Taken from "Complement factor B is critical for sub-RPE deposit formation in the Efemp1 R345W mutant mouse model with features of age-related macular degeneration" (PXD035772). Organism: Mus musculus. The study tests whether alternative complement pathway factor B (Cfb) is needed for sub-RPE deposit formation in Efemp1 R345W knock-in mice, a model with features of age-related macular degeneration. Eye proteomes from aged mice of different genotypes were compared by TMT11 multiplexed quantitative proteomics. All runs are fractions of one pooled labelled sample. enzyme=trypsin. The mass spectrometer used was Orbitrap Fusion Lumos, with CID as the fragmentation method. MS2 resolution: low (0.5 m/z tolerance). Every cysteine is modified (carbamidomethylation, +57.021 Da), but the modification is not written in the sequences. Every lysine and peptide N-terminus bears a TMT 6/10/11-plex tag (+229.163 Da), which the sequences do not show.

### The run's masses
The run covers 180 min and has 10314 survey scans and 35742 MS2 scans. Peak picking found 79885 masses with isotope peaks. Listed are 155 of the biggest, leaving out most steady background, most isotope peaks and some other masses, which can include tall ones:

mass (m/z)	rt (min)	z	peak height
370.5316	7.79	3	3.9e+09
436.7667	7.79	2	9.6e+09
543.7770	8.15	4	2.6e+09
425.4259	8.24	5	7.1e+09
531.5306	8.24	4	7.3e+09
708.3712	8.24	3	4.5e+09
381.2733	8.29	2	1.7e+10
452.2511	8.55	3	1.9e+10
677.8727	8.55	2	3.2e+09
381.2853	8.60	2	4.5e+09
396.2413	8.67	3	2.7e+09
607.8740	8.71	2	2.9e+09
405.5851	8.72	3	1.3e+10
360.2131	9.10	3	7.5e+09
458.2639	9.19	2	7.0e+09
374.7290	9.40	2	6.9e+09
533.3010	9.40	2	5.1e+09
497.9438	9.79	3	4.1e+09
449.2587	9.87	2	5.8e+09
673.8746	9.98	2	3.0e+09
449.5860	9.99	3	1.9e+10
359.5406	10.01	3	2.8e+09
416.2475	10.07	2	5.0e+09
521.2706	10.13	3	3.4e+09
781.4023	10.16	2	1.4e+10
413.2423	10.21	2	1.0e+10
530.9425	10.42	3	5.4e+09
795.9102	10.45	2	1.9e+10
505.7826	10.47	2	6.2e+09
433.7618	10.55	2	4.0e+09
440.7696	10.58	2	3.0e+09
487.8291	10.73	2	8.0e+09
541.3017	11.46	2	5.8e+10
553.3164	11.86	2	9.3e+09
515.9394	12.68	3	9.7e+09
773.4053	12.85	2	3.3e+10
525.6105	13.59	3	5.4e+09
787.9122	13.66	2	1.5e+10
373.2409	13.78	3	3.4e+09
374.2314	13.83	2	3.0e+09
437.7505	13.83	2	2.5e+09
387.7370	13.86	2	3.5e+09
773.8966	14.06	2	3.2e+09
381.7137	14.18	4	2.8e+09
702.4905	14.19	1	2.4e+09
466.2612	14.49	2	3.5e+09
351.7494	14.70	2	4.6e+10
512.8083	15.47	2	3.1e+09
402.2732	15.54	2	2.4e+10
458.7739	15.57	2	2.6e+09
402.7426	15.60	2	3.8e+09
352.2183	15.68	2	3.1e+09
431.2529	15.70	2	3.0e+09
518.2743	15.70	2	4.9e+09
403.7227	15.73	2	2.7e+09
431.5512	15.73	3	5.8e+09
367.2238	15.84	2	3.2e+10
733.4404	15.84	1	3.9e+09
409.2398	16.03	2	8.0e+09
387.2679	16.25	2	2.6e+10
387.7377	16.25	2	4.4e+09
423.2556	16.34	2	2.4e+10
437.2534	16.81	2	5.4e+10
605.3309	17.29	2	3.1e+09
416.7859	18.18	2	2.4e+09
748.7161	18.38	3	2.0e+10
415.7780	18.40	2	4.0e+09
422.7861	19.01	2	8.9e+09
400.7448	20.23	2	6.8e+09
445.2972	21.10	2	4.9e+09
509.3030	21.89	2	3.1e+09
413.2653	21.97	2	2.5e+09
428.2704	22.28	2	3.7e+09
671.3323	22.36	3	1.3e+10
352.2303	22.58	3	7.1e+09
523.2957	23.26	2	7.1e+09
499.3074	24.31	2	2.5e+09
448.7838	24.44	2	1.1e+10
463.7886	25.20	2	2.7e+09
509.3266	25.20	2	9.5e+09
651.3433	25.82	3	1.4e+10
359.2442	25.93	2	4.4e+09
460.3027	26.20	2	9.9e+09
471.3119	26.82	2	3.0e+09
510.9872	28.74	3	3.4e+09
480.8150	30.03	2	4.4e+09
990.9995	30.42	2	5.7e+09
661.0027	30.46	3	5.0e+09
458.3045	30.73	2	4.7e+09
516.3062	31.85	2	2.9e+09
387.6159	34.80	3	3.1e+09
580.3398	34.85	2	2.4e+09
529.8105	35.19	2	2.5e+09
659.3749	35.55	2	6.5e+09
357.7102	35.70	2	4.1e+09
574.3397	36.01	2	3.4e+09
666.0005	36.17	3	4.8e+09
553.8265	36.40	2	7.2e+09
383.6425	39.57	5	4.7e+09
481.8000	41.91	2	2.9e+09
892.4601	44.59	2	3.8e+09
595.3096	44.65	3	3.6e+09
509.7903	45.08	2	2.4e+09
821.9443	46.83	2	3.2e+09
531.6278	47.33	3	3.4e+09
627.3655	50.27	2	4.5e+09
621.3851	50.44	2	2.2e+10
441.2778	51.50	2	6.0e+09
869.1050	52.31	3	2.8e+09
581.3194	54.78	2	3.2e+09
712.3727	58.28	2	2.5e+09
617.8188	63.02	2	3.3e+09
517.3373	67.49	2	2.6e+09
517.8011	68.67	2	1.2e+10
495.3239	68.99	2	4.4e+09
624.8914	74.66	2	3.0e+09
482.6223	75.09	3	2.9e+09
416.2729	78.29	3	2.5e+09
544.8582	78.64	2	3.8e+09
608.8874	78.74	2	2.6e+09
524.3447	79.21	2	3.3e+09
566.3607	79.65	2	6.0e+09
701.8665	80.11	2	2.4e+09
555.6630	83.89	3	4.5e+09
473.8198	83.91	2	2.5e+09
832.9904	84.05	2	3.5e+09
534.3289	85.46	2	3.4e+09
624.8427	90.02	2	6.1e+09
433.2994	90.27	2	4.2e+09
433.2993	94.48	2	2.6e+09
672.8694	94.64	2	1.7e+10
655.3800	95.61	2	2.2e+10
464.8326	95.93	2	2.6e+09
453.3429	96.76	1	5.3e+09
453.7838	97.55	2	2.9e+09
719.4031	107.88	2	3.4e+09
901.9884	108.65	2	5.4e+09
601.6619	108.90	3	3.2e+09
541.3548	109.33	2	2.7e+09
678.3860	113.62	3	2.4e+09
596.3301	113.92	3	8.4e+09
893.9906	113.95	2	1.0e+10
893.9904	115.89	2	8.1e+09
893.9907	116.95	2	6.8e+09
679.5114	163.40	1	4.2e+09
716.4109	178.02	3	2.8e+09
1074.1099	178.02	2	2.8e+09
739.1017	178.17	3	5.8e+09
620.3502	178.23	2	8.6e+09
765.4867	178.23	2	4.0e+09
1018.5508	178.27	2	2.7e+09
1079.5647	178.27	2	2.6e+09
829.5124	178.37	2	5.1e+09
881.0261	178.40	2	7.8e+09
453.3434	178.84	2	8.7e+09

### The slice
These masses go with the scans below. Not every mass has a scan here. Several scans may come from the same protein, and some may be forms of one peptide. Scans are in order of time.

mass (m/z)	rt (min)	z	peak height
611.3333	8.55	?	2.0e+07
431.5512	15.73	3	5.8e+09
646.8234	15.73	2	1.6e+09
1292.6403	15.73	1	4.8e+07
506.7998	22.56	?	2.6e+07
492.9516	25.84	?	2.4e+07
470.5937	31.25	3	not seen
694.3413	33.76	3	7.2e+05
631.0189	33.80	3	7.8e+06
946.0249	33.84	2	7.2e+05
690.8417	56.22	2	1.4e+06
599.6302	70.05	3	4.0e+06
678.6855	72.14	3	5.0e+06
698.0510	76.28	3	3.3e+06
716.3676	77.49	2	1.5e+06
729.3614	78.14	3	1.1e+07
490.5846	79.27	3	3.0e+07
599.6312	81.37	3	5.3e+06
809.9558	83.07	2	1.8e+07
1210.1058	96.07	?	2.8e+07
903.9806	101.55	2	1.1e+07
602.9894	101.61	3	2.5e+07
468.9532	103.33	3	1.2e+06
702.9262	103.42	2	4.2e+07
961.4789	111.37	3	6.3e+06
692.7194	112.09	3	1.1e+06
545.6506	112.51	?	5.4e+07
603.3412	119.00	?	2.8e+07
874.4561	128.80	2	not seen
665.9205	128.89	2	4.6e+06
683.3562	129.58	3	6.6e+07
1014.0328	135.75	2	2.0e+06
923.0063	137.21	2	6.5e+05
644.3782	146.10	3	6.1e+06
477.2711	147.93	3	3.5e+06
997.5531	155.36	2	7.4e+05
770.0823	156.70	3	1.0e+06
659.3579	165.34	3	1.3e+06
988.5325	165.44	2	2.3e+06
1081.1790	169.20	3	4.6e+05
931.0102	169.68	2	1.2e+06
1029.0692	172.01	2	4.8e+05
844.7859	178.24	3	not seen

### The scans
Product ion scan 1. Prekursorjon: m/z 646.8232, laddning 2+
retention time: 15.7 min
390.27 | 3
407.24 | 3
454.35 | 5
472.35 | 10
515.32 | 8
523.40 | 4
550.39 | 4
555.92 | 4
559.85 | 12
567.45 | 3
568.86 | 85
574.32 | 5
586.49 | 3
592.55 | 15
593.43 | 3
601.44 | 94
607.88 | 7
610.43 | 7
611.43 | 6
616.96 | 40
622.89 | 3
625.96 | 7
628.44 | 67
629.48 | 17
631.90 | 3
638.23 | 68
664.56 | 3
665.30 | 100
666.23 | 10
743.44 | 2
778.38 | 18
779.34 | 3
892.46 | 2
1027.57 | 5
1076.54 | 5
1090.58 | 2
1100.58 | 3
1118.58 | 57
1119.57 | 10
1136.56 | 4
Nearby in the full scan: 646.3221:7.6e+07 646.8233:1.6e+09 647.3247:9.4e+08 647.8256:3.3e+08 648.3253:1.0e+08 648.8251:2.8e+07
Fragment ions:
ion	m/z
y4	515.32
y5 +I	628.44
y6 +D	743.44
b1 +C	390.27
b2 +C	550.39
b3 +D	665.30
b4 +I	778.38
b7 +PSR	1118.58
b7++	559.85
y5-H2O	610.43
b7-H2O	1100.58
a7	1090.58
parent-H2O++	638.23
y5 13C	629.48
b3 13C	666.23
b4 13C	779.34
b7 13C	1119.57
Best hit: CCDIPSRR 99%
From: Collagen alpha-1(XII) chain (Col12a1, Q60847)

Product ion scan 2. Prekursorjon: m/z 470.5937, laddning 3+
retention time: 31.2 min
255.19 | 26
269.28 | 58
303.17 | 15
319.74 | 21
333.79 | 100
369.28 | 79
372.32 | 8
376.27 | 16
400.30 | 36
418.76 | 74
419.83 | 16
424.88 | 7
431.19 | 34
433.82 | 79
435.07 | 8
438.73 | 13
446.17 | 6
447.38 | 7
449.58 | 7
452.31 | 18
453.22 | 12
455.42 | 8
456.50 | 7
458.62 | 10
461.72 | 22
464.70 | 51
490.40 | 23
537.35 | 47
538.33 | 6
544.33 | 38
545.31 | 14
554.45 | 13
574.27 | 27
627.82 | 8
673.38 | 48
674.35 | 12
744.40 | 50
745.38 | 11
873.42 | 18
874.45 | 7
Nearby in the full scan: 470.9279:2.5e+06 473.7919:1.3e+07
Fragment ions:
ion	m/z
y2 +QR	303.17
y3 +Q	431.19
y4 +L	544.33
y5 +E	673.38
y6 +A	744.40
y7 +E	873.42
b2 +GL	400.30
b3 +H	537.35
b3++	269.28
b4++ +E	333.79
b5++ +A	369.28
b6++ +E	433.82
b7++ +L	490.40
b8++ +Q	554.45
b6-H2O++	424.88
a2	372.32
parent-H2O+++	464.70
b3 13C	538.33
y4 13C	545.31
y5 13C	674.35
y6 13C	745.38
y7 13C	874.45
Best hit: GLHEAELQQR 99%
From: Centrosomal protein of 131 kDa (Cep131, Q62036)

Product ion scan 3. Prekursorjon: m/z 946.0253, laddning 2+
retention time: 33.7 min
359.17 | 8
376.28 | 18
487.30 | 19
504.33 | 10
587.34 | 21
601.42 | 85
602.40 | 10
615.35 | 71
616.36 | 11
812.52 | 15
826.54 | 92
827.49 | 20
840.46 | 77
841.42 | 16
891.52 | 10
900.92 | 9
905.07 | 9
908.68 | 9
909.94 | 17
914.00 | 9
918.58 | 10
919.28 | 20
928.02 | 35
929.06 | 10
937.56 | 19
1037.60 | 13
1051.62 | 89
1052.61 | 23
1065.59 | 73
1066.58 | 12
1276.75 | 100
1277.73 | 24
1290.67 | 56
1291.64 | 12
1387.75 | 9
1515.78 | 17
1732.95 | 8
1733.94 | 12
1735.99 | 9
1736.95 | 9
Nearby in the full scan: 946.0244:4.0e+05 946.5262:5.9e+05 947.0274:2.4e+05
Fragment ions:
ion	m/z
y1 +K	376.28
y2 +Q	504.33
y3 +P	601.42
y5 +PQ	826.54
y7 +PQ	1051.62
y9 +PQ	1276.75
b1 +E	359.17
b2 +Q	487.30
b3 +Q	615.35
b5 +PQ	840.46
b7 +PQ	1065.59
b9 +PQ	1290.67
b10 +P	1387.75
b11 +Q	1515.78
a3	587.34
a5	812.52
a7	1037.60
y3 13C	602.40
b3 13C	616.36
y5 13C	827.49
b5 13C	841.42
y7 13C	1052.61
b7 13C	1066.58
y9 13C	1277.73
b9 13C	1291.64
Best hit: EQQPQPQPQPQK 99%
From: Alpha-globin transcription factor CP2 (Tfcp2, Q9ERA0)

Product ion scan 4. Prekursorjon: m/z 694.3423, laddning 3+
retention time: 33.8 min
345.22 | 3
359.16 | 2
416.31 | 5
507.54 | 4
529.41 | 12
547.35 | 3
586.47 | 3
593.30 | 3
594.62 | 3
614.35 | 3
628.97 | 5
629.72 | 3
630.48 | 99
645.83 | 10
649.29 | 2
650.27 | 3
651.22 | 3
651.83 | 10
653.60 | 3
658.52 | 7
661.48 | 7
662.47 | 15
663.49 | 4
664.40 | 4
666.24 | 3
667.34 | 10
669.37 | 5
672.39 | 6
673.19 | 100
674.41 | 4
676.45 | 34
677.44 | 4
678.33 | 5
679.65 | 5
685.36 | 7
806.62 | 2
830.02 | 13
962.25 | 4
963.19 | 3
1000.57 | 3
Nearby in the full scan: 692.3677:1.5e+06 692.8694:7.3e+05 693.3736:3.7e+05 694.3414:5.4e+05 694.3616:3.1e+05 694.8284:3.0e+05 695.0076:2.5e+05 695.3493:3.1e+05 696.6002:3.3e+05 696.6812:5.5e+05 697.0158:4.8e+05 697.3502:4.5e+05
Fragment ions:
ion	m/z
y5	667.34
b2 +VS	416.31
b9++	593.30
b10++ +A	628.97
b11++ +S	672.39
b14++ +AED	830.02
y5-H2O	649.29
b4-NH3	669.37
Best hit: VSRNPTETAASAEDM(+15.99)TR 90%
From: SH3 domain-binding protein 1 (Gm49510, A0A2R8W6I7)

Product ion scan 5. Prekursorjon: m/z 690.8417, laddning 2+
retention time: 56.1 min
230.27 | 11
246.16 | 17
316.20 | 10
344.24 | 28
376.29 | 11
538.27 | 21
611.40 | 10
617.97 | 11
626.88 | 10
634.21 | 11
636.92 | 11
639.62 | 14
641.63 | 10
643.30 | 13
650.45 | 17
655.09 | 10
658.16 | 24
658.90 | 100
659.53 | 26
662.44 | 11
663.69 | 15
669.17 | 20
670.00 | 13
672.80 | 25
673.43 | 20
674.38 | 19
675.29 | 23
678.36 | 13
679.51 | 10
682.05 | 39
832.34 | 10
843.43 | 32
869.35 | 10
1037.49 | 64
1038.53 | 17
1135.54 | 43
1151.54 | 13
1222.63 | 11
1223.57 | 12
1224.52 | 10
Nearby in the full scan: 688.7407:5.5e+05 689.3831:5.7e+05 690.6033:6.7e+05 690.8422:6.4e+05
Fragment ions:
ion	m/z
y2 +AR	246.16
y4 +YE	538.27
y7 +MAE	869.35
y9 +PA	1037.49
b1 +N	344.24
b4 +PAM	643.30
b6 +AE	843.43
b8 +YE	1135.54
a1	316.20
parent-H2O++	682.05
y9 13C	1038.53
Best hit: NPAMAEYEAR 98%
From: E3 ubiquitin-protein ligase XIAP (Xiap, Q60989)

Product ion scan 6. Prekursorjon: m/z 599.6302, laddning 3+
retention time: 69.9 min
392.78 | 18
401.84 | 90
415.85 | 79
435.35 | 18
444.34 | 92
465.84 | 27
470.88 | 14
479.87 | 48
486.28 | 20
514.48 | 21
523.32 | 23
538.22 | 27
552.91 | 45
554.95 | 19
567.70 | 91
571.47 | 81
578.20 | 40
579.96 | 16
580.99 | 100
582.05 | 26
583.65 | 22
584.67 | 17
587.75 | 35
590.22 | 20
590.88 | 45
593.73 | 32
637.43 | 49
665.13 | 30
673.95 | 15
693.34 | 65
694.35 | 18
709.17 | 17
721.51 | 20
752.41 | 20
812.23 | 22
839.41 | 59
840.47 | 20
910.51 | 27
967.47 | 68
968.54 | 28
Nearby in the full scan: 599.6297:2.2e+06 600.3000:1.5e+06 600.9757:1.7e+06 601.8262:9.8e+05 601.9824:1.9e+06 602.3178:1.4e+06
Fragment ions:
ion	m/z
y4	538.22
y5 +V	637.43
y6 +D	752.41
y7 +S	839.41
y8 +A	910.51
y9 +G	967.47
y10++ +H	552.91
b3 +GTW(+3.99)	578.20
b4 +D	693.34
b5++ +H	415.85
b6++ +G	444.34
b7++ +A	479.87
b8++ +S	523.32
b9++ +D	580.99
b11++ +VS	673.95
b8-H2O++	514.48
b12-H2O++	721.51
b7-H2O++ or y12+++	470.88
b13++ or b5-H2O	812.23
parent-H2O+++	593.73
b4 13C	694.35
y7 13C	840.47
y9 13C	968.54
Best hit: GTW(+3.99)DHGASDVSLYR 85%; else none of these 15%
From: Collagen alpha-1(XII) chain (Col12a1, Q60847)

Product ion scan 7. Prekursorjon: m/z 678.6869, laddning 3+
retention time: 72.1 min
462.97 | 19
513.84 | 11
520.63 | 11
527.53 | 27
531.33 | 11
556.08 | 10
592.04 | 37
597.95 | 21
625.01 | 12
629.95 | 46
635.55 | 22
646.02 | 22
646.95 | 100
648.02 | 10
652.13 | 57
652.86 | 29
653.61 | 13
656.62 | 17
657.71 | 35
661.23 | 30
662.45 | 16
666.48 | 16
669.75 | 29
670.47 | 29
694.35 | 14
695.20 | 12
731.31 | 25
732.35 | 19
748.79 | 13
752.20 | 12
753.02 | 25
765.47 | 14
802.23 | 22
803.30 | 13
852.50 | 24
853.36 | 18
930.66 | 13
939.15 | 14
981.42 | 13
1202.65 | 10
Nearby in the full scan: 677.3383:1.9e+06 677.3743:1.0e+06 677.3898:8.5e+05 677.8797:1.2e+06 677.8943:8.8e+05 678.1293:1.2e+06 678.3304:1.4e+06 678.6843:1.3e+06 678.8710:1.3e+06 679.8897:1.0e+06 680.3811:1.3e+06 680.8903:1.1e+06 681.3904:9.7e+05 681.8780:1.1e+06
Fragment ions:
ion	m/z
y5	531.33
y6 +Y	694.35
y7 +A	765.47
y8 +S	852.50
y9 +E	981.42
y10++ +E	556.08
b7++	462.97
b8++ +E	527.53
b9++ +E	592.04
b10++ +S	635.55
b13++ +AYV	802.23
b16++ +AGE	930.66
Best hit: RLGAAPEEESAYVAGER 99%
From: NSFL1 cofactor p47 (Nsfl1c, Q9CZ44)

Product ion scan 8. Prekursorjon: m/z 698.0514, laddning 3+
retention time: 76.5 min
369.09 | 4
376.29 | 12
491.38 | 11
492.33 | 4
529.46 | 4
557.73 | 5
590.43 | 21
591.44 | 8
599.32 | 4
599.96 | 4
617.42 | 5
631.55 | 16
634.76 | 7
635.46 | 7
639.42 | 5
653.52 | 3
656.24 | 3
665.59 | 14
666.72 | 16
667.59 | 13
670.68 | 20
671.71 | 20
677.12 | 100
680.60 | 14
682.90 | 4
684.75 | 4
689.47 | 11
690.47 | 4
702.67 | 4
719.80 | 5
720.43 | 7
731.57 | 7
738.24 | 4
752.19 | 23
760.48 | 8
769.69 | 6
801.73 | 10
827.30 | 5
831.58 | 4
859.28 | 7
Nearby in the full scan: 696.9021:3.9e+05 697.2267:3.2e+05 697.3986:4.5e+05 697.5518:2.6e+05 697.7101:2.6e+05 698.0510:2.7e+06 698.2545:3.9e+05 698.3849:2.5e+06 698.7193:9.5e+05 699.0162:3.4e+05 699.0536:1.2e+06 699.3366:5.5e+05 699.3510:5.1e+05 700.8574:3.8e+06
Fragment ions:
ion	m/z
y1 +K	376.29
y2 +D	491.38
y3 +V	590.43
y4 +V	689.47
y5 +A	760.48
y6 +A	831.58
b8++	529.46
b10++ +GM(+15.99)	631.55
b11++ +A	666.72
b13++ +AV	752.19
b14++ +V	801.73
b4-NH3	639.42
y2 13C	492.33
y3 13C	591.44
y4 13C	690.47
Best hit: RAAQLCGAGM(+15.99)AAVVDK 99%
From: Hexokinase-2 (Hk2, O08528)

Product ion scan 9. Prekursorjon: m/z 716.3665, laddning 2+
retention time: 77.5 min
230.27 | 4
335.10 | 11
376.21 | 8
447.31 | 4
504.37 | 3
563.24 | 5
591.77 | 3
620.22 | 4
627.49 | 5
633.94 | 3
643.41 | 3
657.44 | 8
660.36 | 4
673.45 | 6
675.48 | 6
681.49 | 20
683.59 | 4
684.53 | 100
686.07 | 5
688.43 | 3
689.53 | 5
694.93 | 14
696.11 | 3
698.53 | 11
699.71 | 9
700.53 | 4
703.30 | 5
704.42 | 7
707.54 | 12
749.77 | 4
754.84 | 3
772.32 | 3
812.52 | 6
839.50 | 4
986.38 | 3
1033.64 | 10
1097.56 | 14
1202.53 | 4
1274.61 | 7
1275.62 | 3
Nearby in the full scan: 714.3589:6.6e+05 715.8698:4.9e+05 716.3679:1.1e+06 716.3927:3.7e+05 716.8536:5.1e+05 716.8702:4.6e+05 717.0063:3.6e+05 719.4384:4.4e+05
Fragment ions:
ion	m/z
y2 +CR	335.10
y4 +LD	563.24
y5 +P	660.36
b4	675.48
b5 +P	772.32
b8 +PLD	1097.56
b4-H2O	657.44
parent-H2O++	707.54
Best hit: ALNM(+15.99)PPLDCR 55%; else none of these 45%
From: Pericentriolar material 1 protein (Pcm1, Q9R0L6), if the peptide is right

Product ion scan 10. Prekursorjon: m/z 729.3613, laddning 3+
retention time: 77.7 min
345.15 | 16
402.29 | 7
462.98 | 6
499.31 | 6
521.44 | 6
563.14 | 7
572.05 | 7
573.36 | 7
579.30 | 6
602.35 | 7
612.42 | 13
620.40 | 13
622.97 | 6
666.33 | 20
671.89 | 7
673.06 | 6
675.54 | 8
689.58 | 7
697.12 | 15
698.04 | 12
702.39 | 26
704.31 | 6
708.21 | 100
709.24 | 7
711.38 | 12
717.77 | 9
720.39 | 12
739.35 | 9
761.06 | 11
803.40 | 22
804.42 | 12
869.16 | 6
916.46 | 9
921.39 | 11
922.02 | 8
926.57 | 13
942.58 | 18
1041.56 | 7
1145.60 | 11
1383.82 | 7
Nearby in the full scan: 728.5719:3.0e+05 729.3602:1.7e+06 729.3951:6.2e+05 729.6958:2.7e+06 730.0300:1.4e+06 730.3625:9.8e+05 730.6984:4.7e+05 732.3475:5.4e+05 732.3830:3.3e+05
Fragment ions:
ion	m/z
y4	579.30
y5 +S	666.33
y6 +H	803.40
y6++	402.29
y7 +L	916.46
y9 +TQ	1145.60
y9++	573.36
y10++ +V	622.97
y16++	921.39
b1 +D	345.15
b3 +PG	499.31
b4 +L	612.42
b8	1041.56
b8++	521.44
b9++ +T	572.05
b11 +QL	1383.82
b12++ +H	761.06
b14++ +SE	869.16
b7 or b15++	942.58
Best hit: DPGLDSQVTQLHSEM(+15.99)QR 99%
From: Envoplakin (Evpl, Q9D952)

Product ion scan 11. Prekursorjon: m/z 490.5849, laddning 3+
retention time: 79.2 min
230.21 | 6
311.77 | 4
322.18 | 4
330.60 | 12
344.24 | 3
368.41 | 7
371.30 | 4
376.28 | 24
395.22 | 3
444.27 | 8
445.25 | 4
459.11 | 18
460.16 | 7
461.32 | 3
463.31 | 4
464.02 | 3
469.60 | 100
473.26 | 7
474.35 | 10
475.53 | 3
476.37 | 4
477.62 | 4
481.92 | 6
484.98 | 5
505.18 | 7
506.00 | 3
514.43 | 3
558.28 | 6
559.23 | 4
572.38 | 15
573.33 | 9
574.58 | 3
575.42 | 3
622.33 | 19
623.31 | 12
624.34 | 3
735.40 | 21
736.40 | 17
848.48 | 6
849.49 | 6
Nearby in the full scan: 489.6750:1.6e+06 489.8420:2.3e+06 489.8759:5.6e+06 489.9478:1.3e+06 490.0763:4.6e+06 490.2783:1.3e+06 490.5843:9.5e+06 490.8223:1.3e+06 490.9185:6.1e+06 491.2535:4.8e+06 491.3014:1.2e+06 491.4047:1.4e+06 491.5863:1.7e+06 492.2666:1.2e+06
Fragment ions:
ion	m/z
y2 +M(+15.99)R	322.18
y3 +H	459.11
y3++	230.21
y4 +Y	622.33
y4++	311.77
b2 +VD	444.27
b3 +Q	572.38
b5 +YL	848.48
y5 or b4	735.40
y3 13C	460.16
Best hit: VDQYLYHM(+15.99)R 99%
From: Hexokinase-2 (Hk2, O08528)

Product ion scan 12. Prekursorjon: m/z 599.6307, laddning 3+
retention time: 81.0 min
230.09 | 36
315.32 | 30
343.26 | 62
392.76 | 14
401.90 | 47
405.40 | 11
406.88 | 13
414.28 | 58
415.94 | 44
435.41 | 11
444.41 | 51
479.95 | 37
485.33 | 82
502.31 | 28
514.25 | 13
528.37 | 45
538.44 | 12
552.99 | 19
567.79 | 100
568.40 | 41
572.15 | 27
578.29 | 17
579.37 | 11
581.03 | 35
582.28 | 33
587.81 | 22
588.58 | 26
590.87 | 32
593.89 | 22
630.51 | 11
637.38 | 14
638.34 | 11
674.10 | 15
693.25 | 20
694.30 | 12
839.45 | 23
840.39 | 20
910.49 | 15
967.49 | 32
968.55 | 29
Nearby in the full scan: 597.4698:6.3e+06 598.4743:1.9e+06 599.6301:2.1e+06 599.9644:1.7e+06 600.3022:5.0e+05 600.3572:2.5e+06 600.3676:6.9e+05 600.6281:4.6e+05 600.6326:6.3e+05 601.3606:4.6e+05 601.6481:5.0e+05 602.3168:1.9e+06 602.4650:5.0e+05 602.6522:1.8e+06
The same precursor as scan 6, but 11 min later. Recurring here: scan 6's b9++, b11++, y4, y5, y7, y8, y9 and y10++.
Fragment ions:
ion	m/z
y4	538.44
y5 +V	637.38
y7 +SD	839.45
y8 +A	910.49
y9 +G	967.49
y10++ +H	552.99
b3 +GTW(+3.99)	578.29
b4 +D	693.25
b5++ +H	415.94
b6++ +G	444.41
b7++ +A	479.95
b9++ +SD	581.03
b10++ +V	630.51
b11++ +S	674.10
b8-H2O++	514.25
parent-H2O+++	593.89
Best hit: GTW(+3.99)DHGASDVSLYR 85%; else none of these 15%
From: Collagen alpha-1(XII) chain (Col12a1, Q60847)

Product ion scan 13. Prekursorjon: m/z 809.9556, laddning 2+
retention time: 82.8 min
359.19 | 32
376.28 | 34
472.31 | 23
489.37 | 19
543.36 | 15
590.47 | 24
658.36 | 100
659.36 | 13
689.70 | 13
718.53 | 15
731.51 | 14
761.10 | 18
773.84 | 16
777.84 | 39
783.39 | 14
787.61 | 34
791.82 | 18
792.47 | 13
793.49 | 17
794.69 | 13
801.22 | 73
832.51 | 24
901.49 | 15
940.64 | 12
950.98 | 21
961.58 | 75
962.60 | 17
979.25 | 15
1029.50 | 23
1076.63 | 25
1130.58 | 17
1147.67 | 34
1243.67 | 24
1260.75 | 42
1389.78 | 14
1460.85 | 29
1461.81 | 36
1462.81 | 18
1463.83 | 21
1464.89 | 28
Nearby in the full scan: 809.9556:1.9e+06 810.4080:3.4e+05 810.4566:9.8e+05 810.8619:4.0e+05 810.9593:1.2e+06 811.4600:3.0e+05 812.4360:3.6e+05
Fragment ions:
ion	m/z
y1 +K	376.28
y2 +L	489.37
y3 +T	590.47
y4 +Q	718.53
y5 +N	832.51
y6 +E	961.58
y7 +D	1076.63
y8 +A	1147.67
y9 +L	1260.75
b1 +E	359.19
b2 +L	472.31
b3 +A	543.36
b4 +D	658.36
b5 +E	787.61
b6 +N	901.49
b7 +Q	1029.50
b8 +T	1130.58
b9 +L	1243.67
parent-H2O++	801.22
b4 13C	659.36
y6 13C	962.60
Best hit: ELADENQTLK 99%
From: NSFL1 cofactor p47 (Nsfl1c, Q9CZ44)

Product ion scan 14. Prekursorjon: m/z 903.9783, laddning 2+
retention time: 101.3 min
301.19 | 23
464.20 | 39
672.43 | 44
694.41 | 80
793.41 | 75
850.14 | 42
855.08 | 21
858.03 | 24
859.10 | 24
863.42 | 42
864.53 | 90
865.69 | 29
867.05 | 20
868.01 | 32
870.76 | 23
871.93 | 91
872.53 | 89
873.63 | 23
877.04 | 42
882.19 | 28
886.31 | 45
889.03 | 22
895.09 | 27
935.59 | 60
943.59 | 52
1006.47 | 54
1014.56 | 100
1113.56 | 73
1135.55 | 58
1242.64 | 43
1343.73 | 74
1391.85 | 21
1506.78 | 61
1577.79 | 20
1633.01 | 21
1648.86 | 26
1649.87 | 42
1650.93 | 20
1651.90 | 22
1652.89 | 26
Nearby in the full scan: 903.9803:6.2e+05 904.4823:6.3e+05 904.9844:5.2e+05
Fragment ions:
ion	m/z
y5	672.43
y7 +AE	872.53
y8 +A	943.59
y9 +A	1014.56
y10 +V	1113.56
y11 +E	1242.64
y12 +T	1343.73
y13 +Y	1506.78
b1 +A	301.19
b2 +Y	464.20
b4 +TE	694.41
b5 +V	793.41
b6 +A	864.53
b7 +A	935.59
b8 +A	1006.47
b9 +E	1135.55
b11 +QQ	1391.85
b13 +QL	1633.01
parent-H2O++	895.09
b6 13C	865.69
y7 13C	873.63
Best hit: AYTEVAAAEQQQLR 99%
From: Envoplakin (Evpl, Q9D952)

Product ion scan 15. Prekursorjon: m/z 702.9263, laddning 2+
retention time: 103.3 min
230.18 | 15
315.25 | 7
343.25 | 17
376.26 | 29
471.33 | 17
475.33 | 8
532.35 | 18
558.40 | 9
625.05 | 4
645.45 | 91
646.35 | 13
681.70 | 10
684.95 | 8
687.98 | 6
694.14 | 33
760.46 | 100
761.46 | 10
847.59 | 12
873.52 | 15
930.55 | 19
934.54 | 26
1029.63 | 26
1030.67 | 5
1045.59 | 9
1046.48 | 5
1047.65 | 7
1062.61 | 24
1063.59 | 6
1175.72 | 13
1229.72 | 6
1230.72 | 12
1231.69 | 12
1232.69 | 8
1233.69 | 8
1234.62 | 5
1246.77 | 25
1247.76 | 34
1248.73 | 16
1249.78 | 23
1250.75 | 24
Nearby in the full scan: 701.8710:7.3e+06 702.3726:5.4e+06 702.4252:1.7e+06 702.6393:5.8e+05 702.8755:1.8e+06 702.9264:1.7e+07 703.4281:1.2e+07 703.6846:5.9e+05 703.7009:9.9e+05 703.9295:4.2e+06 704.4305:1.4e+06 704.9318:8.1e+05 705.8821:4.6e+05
Fragment ions:
ion	m/z
y1 +K	376.26
y2 +V	475.33
y3 +G	532.35
y4 +L	645.45
y5 +D	760.46
y6 +S	847.59
y7 +S	934.54
y8 +Q	1062.61
b1 +L	343.25
b2 +Q	471.33
b3 +S	558.40
b6 +SDL	873.52
b7 +G	930.55
b8 +V	1029.63
y8-NH3	1045.59
a1	315.25
parent-H2O++	694.14
y4 13C	646.35
y5 13C	761.46
b8 13C	1030.67
y8-NH3 13C	1046.48
y8 13C	1063.59
Best hit: LQSSDLGVK 99%
From: Protein RUFY3 (Rufy3, Q9D394)

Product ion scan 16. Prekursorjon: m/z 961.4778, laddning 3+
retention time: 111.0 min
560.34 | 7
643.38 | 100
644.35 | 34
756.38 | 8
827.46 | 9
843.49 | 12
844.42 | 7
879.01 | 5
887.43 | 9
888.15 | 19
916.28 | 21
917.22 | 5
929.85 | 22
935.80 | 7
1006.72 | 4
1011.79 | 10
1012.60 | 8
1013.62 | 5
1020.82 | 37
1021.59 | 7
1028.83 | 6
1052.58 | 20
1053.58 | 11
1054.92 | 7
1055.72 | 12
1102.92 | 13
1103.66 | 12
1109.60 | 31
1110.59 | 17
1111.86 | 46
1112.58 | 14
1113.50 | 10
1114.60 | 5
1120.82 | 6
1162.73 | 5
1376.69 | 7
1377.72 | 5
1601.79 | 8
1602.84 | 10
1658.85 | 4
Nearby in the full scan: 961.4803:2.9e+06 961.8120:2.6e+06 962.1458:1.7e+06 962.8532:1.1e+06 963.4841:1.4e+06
Fragment ions:
ion	m/z
y6	643.38
y7 +I	756.38
y8 +S	843.49
y18++	887.43
y19++ +G	916.28
y21++ +PQ	1028.83
b4	560.34
b7 +PP(+15.99)G	827.46
b9 +PQ	1052.58
b10 +G	1109.60
b13 +PP(+15.99)G	1376.69
b15 +PQ	1601.79
b16 +G	1658.85
b18++ +PN	935.80
b20++ +GL	1020.82
b22++ +SI	1120.82
b20-H2O++	1011.79
b22-H2O++	1111.86
y6 13C	644.35
y8 13C	844.42
b9 13C	1053.58
b13 13C	1377.72
b15 13C	1602.84
Best hit: GDTGPP(+15.99)GPQGPP(+15.99)GPQGPNGLSIPGEQGR 35%; else none of these 65%
From: Collagen alpha-1(XII) chain (Col12a1, Q60847), if the peptide is right

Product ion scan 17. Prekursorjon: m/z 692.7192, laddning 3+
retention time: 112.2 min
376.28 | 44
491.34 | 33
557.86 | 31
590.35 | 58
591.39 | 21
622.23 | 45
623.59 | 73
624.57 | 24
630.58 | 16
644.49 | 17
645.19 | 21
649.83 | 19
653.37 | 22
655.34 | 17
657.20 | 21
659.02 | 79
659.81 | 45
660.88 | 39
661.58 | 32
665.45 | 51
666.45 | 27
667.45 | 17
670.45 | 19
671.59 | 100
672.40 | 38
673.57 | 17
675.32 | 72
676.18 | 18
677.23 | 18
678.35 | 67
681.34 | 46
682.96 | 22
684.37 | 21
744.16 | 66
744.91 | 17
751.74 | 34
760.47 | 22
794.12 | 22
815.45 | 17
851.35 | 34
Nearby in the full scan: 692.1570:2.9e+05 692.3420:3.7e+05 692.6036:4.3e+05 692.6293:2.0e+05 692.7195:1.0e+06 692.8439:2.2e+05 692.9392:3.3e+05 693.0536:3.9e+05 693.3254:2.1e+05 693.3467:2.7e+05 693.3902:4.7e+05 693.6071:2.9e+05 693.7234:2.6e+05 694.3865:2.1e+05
Relative to scan 8, this peptide measures about 16.00 Da lighter. Recurring here: that scan's y1, y2, y3 and y5. Shifted by that mass, divided by the ion's charge: scan 8's b10++ to 623.59, b11++ to 659.02, b13++ to 744.16.
Fragment ions:
ion	m/z
y1 +K	376.28
y2 +D	491.34
y3 +V	590.35
y5 +AV	760.47
b9++	557.86
b10++ +M	623.59
b11++ +A	659.02
b13++ +AV	744.16
b15++ +VD	851.35
b11-H2O++	649.83
y3 13C	591.39
Best hit: RAAQLCGAGMAAVVDK 90%
From: Hexokinase-2 (Hk2, O08528)

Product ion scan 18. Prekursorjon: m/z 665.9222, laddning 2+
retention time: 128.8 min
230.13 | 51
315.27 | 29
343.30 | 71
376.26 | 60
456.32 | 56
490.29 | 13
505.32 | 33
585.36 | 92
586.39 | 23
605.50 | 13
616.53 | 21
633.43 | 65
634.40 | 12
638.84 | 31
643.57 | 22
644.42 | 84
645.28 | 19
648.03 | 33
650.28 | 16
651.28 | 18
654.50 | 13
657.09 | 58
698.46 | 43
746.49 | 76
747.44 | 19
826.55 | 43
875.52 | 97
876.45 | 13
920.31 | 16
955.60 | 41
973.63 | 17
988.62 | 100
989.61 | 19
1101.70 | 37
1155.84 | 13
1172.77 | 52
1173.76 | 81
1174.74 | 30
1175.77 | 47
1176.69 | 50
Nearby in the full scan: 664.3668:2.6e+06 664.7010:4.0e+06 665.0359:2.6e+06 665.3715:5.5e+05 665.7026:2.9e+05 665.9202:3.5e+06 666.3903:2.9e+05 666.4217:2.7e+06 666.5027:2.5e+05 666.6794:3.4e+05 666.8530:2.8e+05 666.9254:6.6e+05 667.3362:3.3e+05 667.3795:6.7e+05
Fragment ions:
ion	m/z
y1 +K	376.26
y2 +E	505.32
y3 +Q	633.43
y4 +I	746.49
y5 +E	875.52
y6 +I	988.62
b1 +L	343.30
b2 +I	456.32
b3 +E	585.36
b4 +I	698.46
b5 +Q	826.55
b6 +E	955.60
a1	315.27
parent-H2O++	657.09
b3 13C	586.39
y3 13C	634.40
y4 13C	747.44
y5 13C	876.45
y6 13C	989.61
Best hit: LIEIQEK 85%; else LLEIQEK 10%
The sequence fits with Ile and with Leu.
From: Pericentriolar material 1 protein (Pcm1, Q9R0L6) (or a close relative)

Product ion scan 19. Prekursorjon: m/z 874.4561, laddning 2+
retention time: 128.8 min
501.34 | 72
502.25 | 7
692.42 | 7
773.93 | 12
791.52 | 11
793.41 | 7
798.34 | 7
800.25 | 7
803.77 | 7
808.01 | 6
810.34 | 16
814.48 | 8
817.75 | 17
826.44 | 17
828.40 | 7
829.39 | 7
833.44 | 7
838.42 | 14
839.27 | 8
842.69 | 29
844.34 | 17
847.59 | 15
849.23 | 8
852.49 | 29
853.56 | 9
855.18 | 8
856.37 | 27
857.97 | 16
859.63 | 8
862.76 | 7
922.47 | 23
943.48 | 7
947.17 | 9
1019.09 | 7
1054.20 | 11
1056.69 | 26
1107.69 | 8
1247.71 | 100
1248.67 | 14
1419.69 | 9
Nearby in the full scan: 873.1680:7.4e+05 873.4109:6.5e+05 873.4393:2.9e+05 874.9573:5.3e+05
Fragment ions:
ion	m/z
y7	793.41
y8 +E	922.47
y11 +PID	1247.71
b3 +VGD	501.34
b6 +PID	826.44
a6	798.34
y13 or b11	1419.69
b3 13C	502.25
y11 13C	1248.67
Best hit: VGDPIDEYTTVPGR 70%; else none of these 30%
From: Collagen alpha-1(XII) chain (Col12a1, Q60847), if the peptide is right

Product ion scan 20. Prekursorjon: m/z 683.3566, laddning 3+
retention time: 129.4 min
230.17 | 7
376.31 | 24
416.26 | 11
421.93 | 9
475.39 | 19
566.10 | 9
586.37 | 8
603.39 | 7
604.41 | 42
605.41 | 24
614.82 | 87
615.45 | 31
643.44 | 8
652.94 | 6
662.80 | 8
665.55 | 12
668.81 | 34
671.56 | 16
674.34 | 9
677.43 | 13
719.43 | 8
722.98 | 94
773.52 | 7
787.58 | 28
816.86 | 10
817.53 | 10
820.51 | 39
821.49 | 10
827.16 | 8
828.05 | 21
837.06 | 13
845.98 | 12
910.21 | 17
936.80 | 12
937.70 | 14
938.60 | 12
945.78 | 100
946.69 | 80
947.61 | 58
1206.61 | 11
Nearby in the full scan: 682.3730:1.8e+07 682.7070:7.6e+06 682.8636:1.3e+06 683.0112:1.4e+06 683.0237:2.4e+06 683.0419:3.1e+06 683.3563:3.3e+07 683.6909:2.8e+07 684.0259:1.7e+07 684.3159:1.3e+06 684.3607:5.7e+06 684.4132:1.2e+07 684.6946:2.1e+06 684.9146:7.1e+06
Fragment ions:
ion	m/z
y1 +K	376.31
y2 +V	475.39
y3 +E	604.41
y4 +D	719.43
y5 +T	820.51
y8++ +TFD(+21.98)	603.39
y9++ +V	652.94
y12++ +VQT	816.86
b2 +GE	416.26
b4 +VQ	643.44
b9++	614.82
b10++ +T	665.55
b11++ +D	722.98
b12++ +E	787.58
b13++ +V	837.06
y3-H2O	586.37
b13-H2O++	828.05
parent-H2O+++	677.43
y5 13C	821.49
Best hit: GEVQTVTFDTDEVK and a sodium ion in place of a proton (+21.982 Da), position not fixed by the fragments 90%
From: Collagen alpha-1(XII) chain (Col12a1, Q60847)

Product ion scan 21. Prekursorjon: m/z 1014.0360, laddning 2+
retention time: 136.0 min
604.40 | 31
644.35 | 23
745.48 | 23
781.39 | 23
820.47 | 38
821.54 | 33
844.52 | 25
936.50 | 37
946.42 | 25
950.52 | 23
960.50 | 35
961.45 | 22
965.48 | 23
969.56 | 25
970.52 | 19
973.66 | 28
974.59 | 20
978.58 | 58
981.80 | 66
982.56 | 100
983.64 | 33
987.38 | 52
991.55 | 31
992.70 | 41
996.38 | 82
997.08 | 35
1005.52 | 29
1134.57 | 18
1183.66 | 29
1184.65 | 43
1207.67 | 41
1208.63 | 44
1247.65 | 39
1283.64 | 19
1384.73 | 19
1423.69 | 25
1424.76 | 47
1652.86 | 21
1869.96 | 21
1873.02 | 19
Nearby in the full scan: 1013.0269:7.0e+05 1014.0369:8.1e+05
Fragment ions:
ion	m/z
y3 +EVK	604.40
y5 +TD	820.47
y8 +TFD	1183.66
b4	644.35
b5 +T	745.48
b6 +V	844.52
b9 +TFD	1207.67
b11 +TD	1423.69
Best hit: GEVQ(+0.98)TVTFDTDEVK 30%; else none of these 70%
From: Collagen alpha-1(XII) chain (Col12a1, Q60847), if the peptide is right

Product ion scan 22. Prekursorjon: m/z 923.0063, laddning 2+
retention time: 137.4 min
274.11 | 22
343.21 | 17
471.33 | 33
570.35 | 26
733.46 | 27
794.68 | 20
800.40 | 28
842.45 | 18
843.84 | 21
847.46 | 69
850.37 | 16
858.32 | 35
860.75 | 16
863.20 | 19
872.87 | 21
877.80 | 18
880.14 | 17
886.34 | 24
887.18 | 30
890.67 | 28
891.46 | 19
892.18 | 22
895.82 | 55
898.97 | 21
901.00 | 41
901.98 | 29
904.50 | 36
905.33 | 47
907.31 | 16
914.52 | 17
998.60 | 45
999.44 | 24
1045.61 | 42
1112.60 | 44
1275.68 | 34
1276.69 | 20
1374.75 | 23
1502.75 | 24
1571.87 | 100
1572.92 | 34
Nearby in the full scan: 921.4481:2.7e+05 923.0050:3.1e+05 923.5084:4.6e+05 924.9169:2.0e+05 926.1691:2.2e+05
Fragment ions:
ion	m/z
y2 +VR	274.11
y7	800.40
y9 +PT	998.60
y10 +N	1112.60
y11 +Y	1275.68
y12 +V	1374.75
y13 +Q	1502.75
b1 +I	343.21
b2 +Q	471.33
b3 +V	570.35
b4 +Y	733.46
b5 +N	847.46
b7 +PT	1045.61
b12	1571.87
y9 13C	999.44
y11 13C	1276.69
b12 13C	1572.92
Best hit: IQVYNPTPNSLDVR 99%
From: Collagen alpha-1(XII) chain (Col12a1, Q60847)

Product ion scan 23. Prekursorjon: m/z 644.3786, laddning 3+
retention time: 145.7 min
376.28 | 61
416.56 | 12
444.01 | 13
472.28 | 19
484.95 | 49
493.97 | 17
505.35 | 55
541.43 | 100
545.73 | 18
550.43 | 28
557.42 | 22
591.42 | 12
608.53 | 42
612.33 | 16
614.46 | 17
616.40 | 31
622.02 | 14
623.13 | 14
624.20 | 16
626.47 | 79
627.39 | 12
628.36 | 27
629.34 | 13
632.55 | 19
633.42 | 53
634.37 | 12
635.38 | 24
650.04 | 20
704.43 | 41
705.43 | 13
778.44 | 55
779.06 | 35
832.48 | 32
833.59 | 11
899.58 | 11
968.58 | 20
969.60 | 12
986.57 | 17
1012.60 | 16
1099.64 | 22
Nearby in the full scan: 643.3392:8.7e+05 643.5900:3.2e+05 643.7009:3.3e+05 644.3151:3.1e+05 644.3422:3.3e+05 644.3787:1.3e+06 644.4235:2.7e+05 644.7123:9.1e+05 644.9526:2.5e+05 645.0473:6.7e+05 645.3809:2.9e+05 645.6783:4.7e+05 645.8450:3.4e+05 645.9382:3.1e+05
Fragment ions:
ion	m/z
y1 +K	376.28
y2 +E	505.35
y3 +Q	633.42
y4 +A	704.43
y5 +Q	832.48
b6	899.58
b7 +S	986.57
b7++	493.97
b8 +I	1099.64
b8++	550.43
b10++ +QA	650.04
b12++ +QE	778.44
y3-NH3	616.40
b7-H2O	968.58
b7-H2O++	484.95
b8-H2O++	541.43
b9++ or a4	614.46
y3 13C	634.37
y4 13C	705.43
y5 13C	833.59
b7-H2O 13C	969.60
Best hit: VISLQESIQAQEK 99%
From: Envoplakin (Evpl, Q9D952)

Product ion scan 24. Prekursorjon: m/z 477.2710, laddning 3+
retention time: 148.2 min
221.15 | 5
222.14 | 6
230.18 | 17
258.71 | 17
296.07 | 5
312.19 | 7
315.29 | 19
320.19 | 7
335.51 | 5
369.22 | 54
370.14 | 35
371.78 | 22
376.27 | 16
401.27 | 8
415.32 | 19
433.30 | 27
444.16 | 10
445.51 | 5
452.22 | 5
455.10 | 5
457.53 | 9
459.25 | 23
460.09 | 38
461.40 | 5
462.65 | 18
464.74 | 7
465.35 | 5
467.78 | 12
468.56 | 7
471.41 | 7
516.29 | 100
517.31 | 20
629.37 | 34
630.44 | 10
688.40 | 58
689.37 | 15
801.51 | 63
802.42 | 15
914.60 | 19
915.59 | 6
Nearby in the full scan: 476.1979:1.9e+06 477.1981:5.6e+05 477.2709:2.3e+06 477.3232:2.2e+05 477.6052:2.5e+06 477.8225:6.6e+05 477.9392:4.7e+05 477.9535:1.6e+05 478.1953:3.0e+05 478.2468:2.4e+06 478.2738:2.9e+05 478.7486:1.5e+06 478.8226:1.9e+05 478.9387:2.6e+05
Fragment ions:
ion	m/z
y2 +HR	312.19
y3 +G	369.22
y4 +F	516.29
y4++	258.71
y5 +L	629.37
y6++ +I	371.78
y8+++ +TD	320.19
b4	688.40
b5 +I	801.51
b5++	401.27
b6 +L	914.60
a1 or y5++	315.29
y4 13C	517.31
y5 13C	630.44
b4 13C	689.37
b5 13C	802.42
b6 13C	915.59
Best hit: LETDILFGHR 99%
From: SH3 domain-binding protein 1 (Gm49510, A0A2R8W6I7)

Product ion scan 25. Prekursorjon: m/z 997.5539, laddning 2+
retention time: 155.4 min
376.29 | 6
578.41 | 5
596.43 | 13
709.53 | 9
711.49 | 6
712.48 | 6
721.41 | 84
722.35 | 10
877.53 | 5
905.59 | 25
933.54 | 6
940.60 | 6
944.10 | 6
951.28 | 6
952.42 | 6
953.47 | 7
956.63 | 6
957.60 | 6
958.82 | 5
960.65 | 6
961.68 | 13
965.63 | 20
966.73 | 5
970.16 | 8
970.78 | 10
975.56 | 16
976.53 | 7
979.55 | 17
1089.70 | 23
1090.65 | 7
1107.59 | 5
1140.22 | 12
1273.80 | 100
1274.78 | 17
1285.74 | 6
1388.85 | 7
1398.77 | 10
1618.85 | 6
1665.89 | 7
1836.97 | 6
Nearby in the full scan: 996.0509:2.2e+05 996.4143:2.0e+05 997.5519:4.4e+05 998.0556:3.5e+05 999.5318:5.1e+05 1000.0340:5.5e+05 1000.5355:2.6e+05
Fragment ions:
ion	m/z
y1 +K	376.29
y3 +GY	596.43
y4 +L	709.53
y8	1089.70
y10 +PS	1273.80
y11 +D	1388.85
y13 +SW(+3.99)	1665.89
b4	721.41
b10	1285.74
b11 +L	1398.77
b13 +GY	1618.85
y7-NH3	975.56
a6	877.53
y6 or b6	905.59
b4 13C	722.35
y7-NH3 13C	976.53
y8 13C	1090.65
y10 13C	1274.78
Best hit: VSW(+3.99)DPSPSPVLGYK 85%; else none of these 15%
From: Collagen alpha-1(XII) chain (Col12a1, Q60847)

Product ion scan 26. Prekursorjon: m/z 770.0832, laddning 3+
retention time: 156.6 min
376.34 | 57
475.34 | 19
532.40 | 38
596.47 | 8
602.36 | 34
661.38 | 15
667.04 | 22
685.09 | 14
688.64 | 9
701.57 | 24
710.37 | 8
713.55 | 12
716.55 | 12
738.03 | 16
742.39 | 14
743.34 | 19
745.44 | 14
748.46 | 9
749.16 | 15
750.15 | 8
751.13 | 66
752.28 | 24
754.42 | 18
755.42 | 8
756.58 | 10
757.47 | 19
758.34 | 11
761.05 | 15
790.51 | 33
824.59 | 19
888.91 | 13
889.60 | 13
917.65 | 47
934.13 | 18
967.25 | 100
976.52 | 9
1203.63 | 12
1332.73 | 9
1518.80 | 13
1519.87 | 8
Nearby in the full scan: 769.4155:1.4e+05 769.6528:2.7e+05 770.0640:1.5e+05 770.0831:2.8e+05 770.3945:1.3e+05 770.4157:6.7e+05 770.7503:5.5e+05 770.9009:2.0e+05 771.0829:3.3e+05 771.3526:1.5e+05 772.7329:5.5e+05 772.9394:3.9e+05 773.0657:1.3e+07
Fragment ions:
ion	m/z
y1 +K	376.34
y2 +V	475.34
y3 +G	532.40
y4 +E	661.38
y5 +E	790.51
y6 +V	889.60
b8	1203.63
b8++	602.36
b10++ +ES	710.37
b11 +V	1518.80
b12++ +E	824.59
b13++ +E	888.91
b14++ +G	917.65
b15++ +V	967.25
y11-H2O++	738.03
b10-H2O++	701.57
b11-H2O++	751.13
y10++ or b9++	667.04
b6 or y7	976.52
y10 or b9	1332.73
b11 13C	1519.87
Best hit: VVLM(+15.99)QCNIESVEEGVK 99%
From: Nuclear receptor-binding protein (Nrbp1, Q99J45)

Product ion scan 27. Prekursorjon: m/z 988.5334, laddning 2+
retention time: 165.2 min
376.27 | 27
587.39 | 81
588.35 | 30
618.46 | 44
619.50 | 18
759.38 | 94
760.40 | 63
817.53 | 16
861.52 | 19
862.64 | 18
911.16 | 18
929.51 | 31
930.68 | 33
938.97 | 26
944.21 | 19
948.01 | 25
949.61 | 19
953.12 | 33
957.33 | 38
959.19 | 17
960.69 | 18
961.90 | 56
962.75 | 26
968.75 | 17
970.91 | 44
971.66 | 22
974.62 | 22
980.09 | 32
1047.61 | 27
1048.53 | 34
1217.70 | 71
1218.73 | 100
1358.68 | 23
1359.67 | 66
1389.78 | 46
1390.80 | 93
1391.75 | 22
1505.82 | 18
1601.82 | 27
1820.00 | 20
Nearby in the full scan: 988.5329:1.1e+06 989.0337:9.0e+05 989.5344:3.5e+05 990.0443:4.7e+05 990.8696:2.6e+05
Fragment ions:
ion	m/z
y1 +K	376.27
y3 +IE	618.46
y6 +LND	960.69
y7 +S	1047.61
y9 +GI	1217.70
y11 +GD	1389.78
y13++ +ED	817.53
b3 +LED	587.39
b5 +GD	759.38
b7 +GI	929.51
b11	1358.68
b3 13C	588.35
y3 13C	619.50
Best hit: LEDGDGISLNDIEK 99%
From: CBP80/20-dependent translation initiation factor (Ctif, Q6PEE2)

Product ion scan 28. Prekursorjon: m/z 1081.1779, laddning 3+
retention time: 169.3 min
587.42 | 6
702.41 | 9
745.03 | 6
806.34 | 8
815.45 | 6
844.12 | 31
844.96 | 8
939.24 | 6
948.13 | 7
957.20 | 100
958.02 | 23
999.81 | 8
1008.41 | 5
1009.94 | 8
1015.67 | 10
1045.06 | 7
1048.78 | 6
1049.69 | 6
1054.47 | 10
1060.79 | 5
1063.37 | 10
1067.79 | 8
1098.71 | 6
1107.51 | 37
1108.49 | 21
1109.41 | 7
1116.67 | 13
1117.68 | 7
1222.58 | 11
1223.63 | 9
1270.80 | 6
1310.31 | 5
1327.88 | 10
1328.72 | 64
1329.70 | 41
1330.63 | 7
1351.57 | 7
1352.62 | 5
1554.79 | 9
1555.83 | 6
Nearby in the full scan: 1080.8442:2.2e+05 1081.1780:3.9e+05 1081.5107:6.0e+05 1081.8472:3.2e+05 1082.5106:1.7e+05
Fragment ions:
ion	m/z
y9	1107.51
y10 +D	1222.58
y11 +E	1351.57
y12++ +H	745.03
y14++ +PT	844.12
y16++ +PE	957.20
y18++ +PD	1063.37
y23++	1327.88
b3 +ELD	587.42
b4 +D	702.41
b5 +I	815.45
b7 +SL	1015.67
b8 +T	1116.67
b10 +PD	1328.72
b12 +PE	1554.79
b16++	1009.94
b17++ +D	1067.79
y16-H2O++	948.13
b8-H2O	1098.71
y9 13C	1108.49
b8 13C	1117.68
y10 13C	1223.63
b10 13C	1329.70
y11 13C	1352.62
b12 13C	1555.83
Best hit: ELDDISLTPDPEPTHEDPNYLMANER as its M+1 isotope 85%; else none of these 15%
From: Protein RUFY3 (Rufy3, Q9D394)

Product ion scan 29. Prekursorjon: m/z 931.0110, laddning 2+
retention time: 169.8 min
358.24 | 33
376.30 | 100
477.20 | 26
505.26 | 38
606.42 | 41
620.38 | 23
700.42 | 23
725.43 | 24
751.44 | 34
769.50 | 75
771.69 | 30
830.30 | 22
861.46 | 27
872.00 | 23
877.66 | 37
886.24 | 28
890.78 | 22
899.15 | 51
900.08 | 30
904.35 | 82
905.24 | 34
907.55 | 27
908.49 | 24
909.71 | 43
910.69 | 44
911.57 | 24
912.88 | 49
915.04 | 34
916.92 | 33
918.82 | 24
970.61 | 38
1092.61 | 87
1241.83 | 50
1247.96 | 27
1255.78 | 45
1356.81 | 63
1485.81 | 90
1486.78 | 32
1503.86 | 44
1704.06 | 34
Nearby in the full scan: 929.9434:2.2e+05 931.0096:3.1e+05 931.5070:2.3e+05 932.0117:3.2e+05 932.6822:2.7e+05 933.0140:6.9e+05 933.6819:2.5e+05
Fragment ions:
ion	m/z
y1 +K	376.30
y3 +ED	620.38
y7	1092.61
y8 +Y	1255.78
y9 +T	1356.81
y10 +F	1503.86
b1 +Q	358.24
b2 +F	505.26
b3 +T	606.42
b4 +Y	769.50
b8	1241.83
b10 +ED	1485.81
b4-H2O	751.44
b10 13C	1486.78
Best hit: QFTYYPLVEDK 99%
From: Nuclear factor NF-kappa-B p100 subunit (Nfkb2, Q9WTK5)

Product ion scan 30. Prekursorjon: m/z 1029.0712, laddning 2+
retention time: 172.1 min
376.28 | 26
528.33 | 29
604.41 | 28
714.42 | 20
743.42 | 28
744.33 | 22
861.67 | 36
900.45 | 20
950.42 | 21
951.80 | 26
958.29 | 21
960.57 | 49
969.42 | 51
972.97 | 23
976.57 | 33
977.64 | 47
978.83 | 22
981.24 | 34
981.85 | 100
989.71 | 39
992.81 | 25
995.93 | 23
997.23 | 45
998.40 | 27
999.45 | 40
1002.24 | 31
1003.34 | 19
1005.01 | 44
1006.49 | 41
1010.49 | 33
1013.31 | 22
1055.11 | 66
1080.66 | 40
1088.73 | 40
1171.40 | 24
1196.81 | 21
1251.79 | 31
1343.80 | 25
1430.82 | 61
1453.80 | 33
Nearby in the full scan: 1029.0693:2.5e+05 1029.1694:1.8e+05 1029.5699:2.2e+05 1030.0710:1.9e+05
Fragment ions:
ion	m/z
y1 +K	376.28
y3 +EV	604.41
y6 +YSD	969.42
y8 +VQ	1196.81
y9 +F	1343.80
y10 +S	1430.82
b3 +GIQ	528.33
b5 +VS	714.42
b6 +F	861.67
b7 +V	960.57
b8 +Q	1088.73
b9 +Y	1251.79
b11 +SD	1453.80
Best hit: GIQVSFVQYSDEVK 99%
From: Collagen alpha-1(XII) chain (Col12a1, Q60847)

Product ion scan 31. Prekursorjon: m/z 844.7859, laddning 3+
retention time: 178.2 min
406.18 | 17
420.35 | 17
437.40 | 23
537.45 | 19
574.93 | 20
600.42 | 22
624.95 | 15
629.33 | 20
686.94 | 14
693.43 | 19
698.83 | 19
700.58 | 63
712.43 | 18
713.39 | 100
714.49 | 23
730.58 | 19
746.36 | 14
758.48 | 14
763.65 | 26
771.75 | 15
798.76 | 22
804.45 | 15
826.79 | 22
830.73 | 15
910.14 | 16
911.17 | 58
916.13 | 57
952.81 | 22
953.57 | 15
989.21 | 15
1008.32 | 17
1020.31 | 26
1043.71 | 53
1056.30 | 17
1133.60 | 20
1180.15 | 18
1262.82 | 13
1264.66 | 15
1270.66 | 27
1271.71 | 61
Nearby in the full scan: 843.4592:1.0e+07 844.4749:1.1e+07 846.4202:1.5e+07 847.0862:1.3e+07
Fragment ions:
ion	m/z
y4	629.33
y5 +E	758.48
y6++ +D	437.40
y7 +F	1020.31
y8 +I	1133.60
y9 +H	1270.66
b4	600.42
b5 +L	713.39
b10	1262.82
b11++ +H	700.58
b13++ +IF	830.73
b15++ +DE	952.81
y12-H2O++	804.45
b5 13C	714.49
Best hit: TVGLLPPQNIHIFDEW(+3.99)YTR 35%; else none of these 65%
From: Collagen alpha-1(XII) chain (Col12a1, Q60847), if the peptide is right

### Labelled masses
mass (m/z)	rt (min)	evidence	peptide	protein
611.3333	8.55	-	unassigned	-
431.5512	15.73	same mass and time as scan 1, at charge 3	CCDIPSRR	Col12a1
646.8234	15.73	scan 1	CCDIPSRR	Col12a1
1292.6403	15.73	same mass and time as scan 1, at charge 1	CCDIPSRR	Col12a1
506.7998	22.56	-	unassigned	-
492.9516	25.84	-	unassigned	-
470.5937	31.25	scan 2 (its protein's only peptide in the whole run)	GLHEAELQQR	Cep131 (rests on one peptide)
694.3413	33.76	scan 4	VSRNPTETAASAEDM(+15.99)TR	SH3 domain-binding protein 1 (A0A2R8W6I7)
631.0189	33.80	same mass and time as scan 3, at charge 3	EQQPQPQPQPQK	Tfcp2
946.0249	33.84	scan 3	EQQPQPQPQPQK	Tfcp2
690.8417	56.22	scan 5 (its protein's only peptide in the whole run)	NPAMAEYEAR	Xiap (rests on one peptide)
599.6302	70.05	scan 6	GTW(+3.99)DHGASDVSLYR	Col12a1
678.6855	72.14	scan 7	RLGAAPEEESAYVAGER	Nsfl1c
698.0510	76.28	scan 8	RAAQLCGAGM(+15.99)AAVVDK	Hk2
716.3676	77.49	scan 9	ALNM(+15.99)PPLDCR (uncertain)	Pcm1, if the peptide is right
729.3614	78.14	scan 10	DPGLDSQVTQLHSEM(+15.99)QR	Evpl
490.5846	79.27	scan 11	VDQYLYHM(+15.99)R	Hk2
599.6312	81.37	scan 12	GTW(+3.99)DHGASDVSLYR	Col12a1
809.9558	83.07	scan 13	ELADENQTLK	Nsfl1c
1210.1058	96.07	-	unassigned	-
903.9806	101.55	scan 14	AYTEVAAAEQQQLR	Evpl
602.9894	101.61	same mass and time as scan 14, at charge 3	AYTEVAAAEQQQLR	Evpl
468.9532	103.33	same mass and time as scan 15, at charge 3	LQSSDLGVK	Rufy3
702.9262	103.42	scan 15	LQSSDLGVK	Rufy3
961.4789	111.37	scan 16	GDTGPP(+15.99)GPQGPP(+15.99)GPQGPNGLSIPGEQGR (only a guess)	Col12a1, if the peptide is right
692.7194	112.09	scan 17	RAAQLCGAGMAAVVDK	Hk2
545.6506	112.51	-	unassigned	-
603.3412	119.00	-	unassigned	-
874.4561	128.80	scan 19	VGDPIDEYTTVPGR (uncertain)	Col12a1, if the peptide is right
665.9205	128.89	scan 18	LIEIQEK	Pcm1 (or a close relative)
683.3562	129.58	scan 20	GEVQTVTFDTDEVK with a sodium ion in place of a proton (+21.982 Da); the site is not settled	Col12a1
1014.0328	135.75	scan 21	GEVQ(+0.98)TVTFDTDEVK (only a guess)	Col12a1, if the peptide is right
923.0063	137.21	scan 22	IQVYNPTPNSLDVR	Col12a1
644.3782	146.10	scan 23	VISLQESIQAQEK	Evpl
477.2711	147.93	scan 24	LETDILFGHR	SH3 domain-binding protein 1 (A0A2R8W6I7)
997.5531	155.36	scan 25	VSW(+3.99)DPSPSPVLGYK	Col12a1
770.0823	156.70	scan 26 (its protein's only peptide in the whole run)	VVLM(+15.99)QCNIESVEEGVK	Nrbp1 (rests on one peptide)
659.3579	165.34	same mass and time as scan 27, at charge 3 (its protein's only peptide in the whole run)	LEDGDGISLNDIEK	Ctif (rests on one peptide)
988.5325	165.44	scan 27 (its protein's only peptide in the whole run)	LEDGDGISLNDIEK	Ctif (rests on one peptide)
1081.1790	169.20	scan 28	ELDDISLTPDPEPTHEDPNYLMANER as its M+1 isotope	Rufy3
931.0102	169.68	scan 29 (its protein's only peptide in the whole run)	QFTYYPLVEDK	Nfkb2 (rests on one peptide)
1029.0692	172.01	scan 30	GIQVSFVQYSDEVK	Col12a1
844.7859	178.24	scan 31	TVGLLPPQNIHIFDEW(+3.99)YTR (only a guess)	Col12a1, if the peptide is right

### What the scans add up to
- Scans 1, 6, 12, 20, 22, 25 and 30: 6 peptides of Collagen alpha-1(XII) chain (Col12a1, Q60847). These scans cover residues 1673-1686, 1942-1955, 2136-2149, 2362-2375, 2630-2643 and 2722-2729 of its 3120 residues. Scans 16, 19, 21 and 31 may belong here too.
- Scans 4 and 24: 2 peptides of SH3 domain-binding protein 1 (Gm49510, A0A2R8W6I7). These scans cover residues 474-490 and 540-549 of its 596 residues.
- Scans 7 and 13: 2 peptides of NSFL1 cofactor p47 (Nsfl1c, Q9CZ44). These scans cover residues 156-172 and 347-356 of its 370 residues.
- Scans 8, 11 and 17: 2 peptides of Hexokinase-2 (Hk2, O08528). These scans cover residues 22-30 and 829-844 of its 917 residues.
- Scans 10, 14 and 23: 3 peptides of Envoplakin (Evpl, Q9D952). These scans cover residues 846-858, 863-876 and 1026-1042 of its 2035 residues.
- Scans 15 and 28: 2 peptides of Protein RUFY3 (Rufy3, Q9D394). These scans cover residues 44-69 and 412-420 of its 469 residues.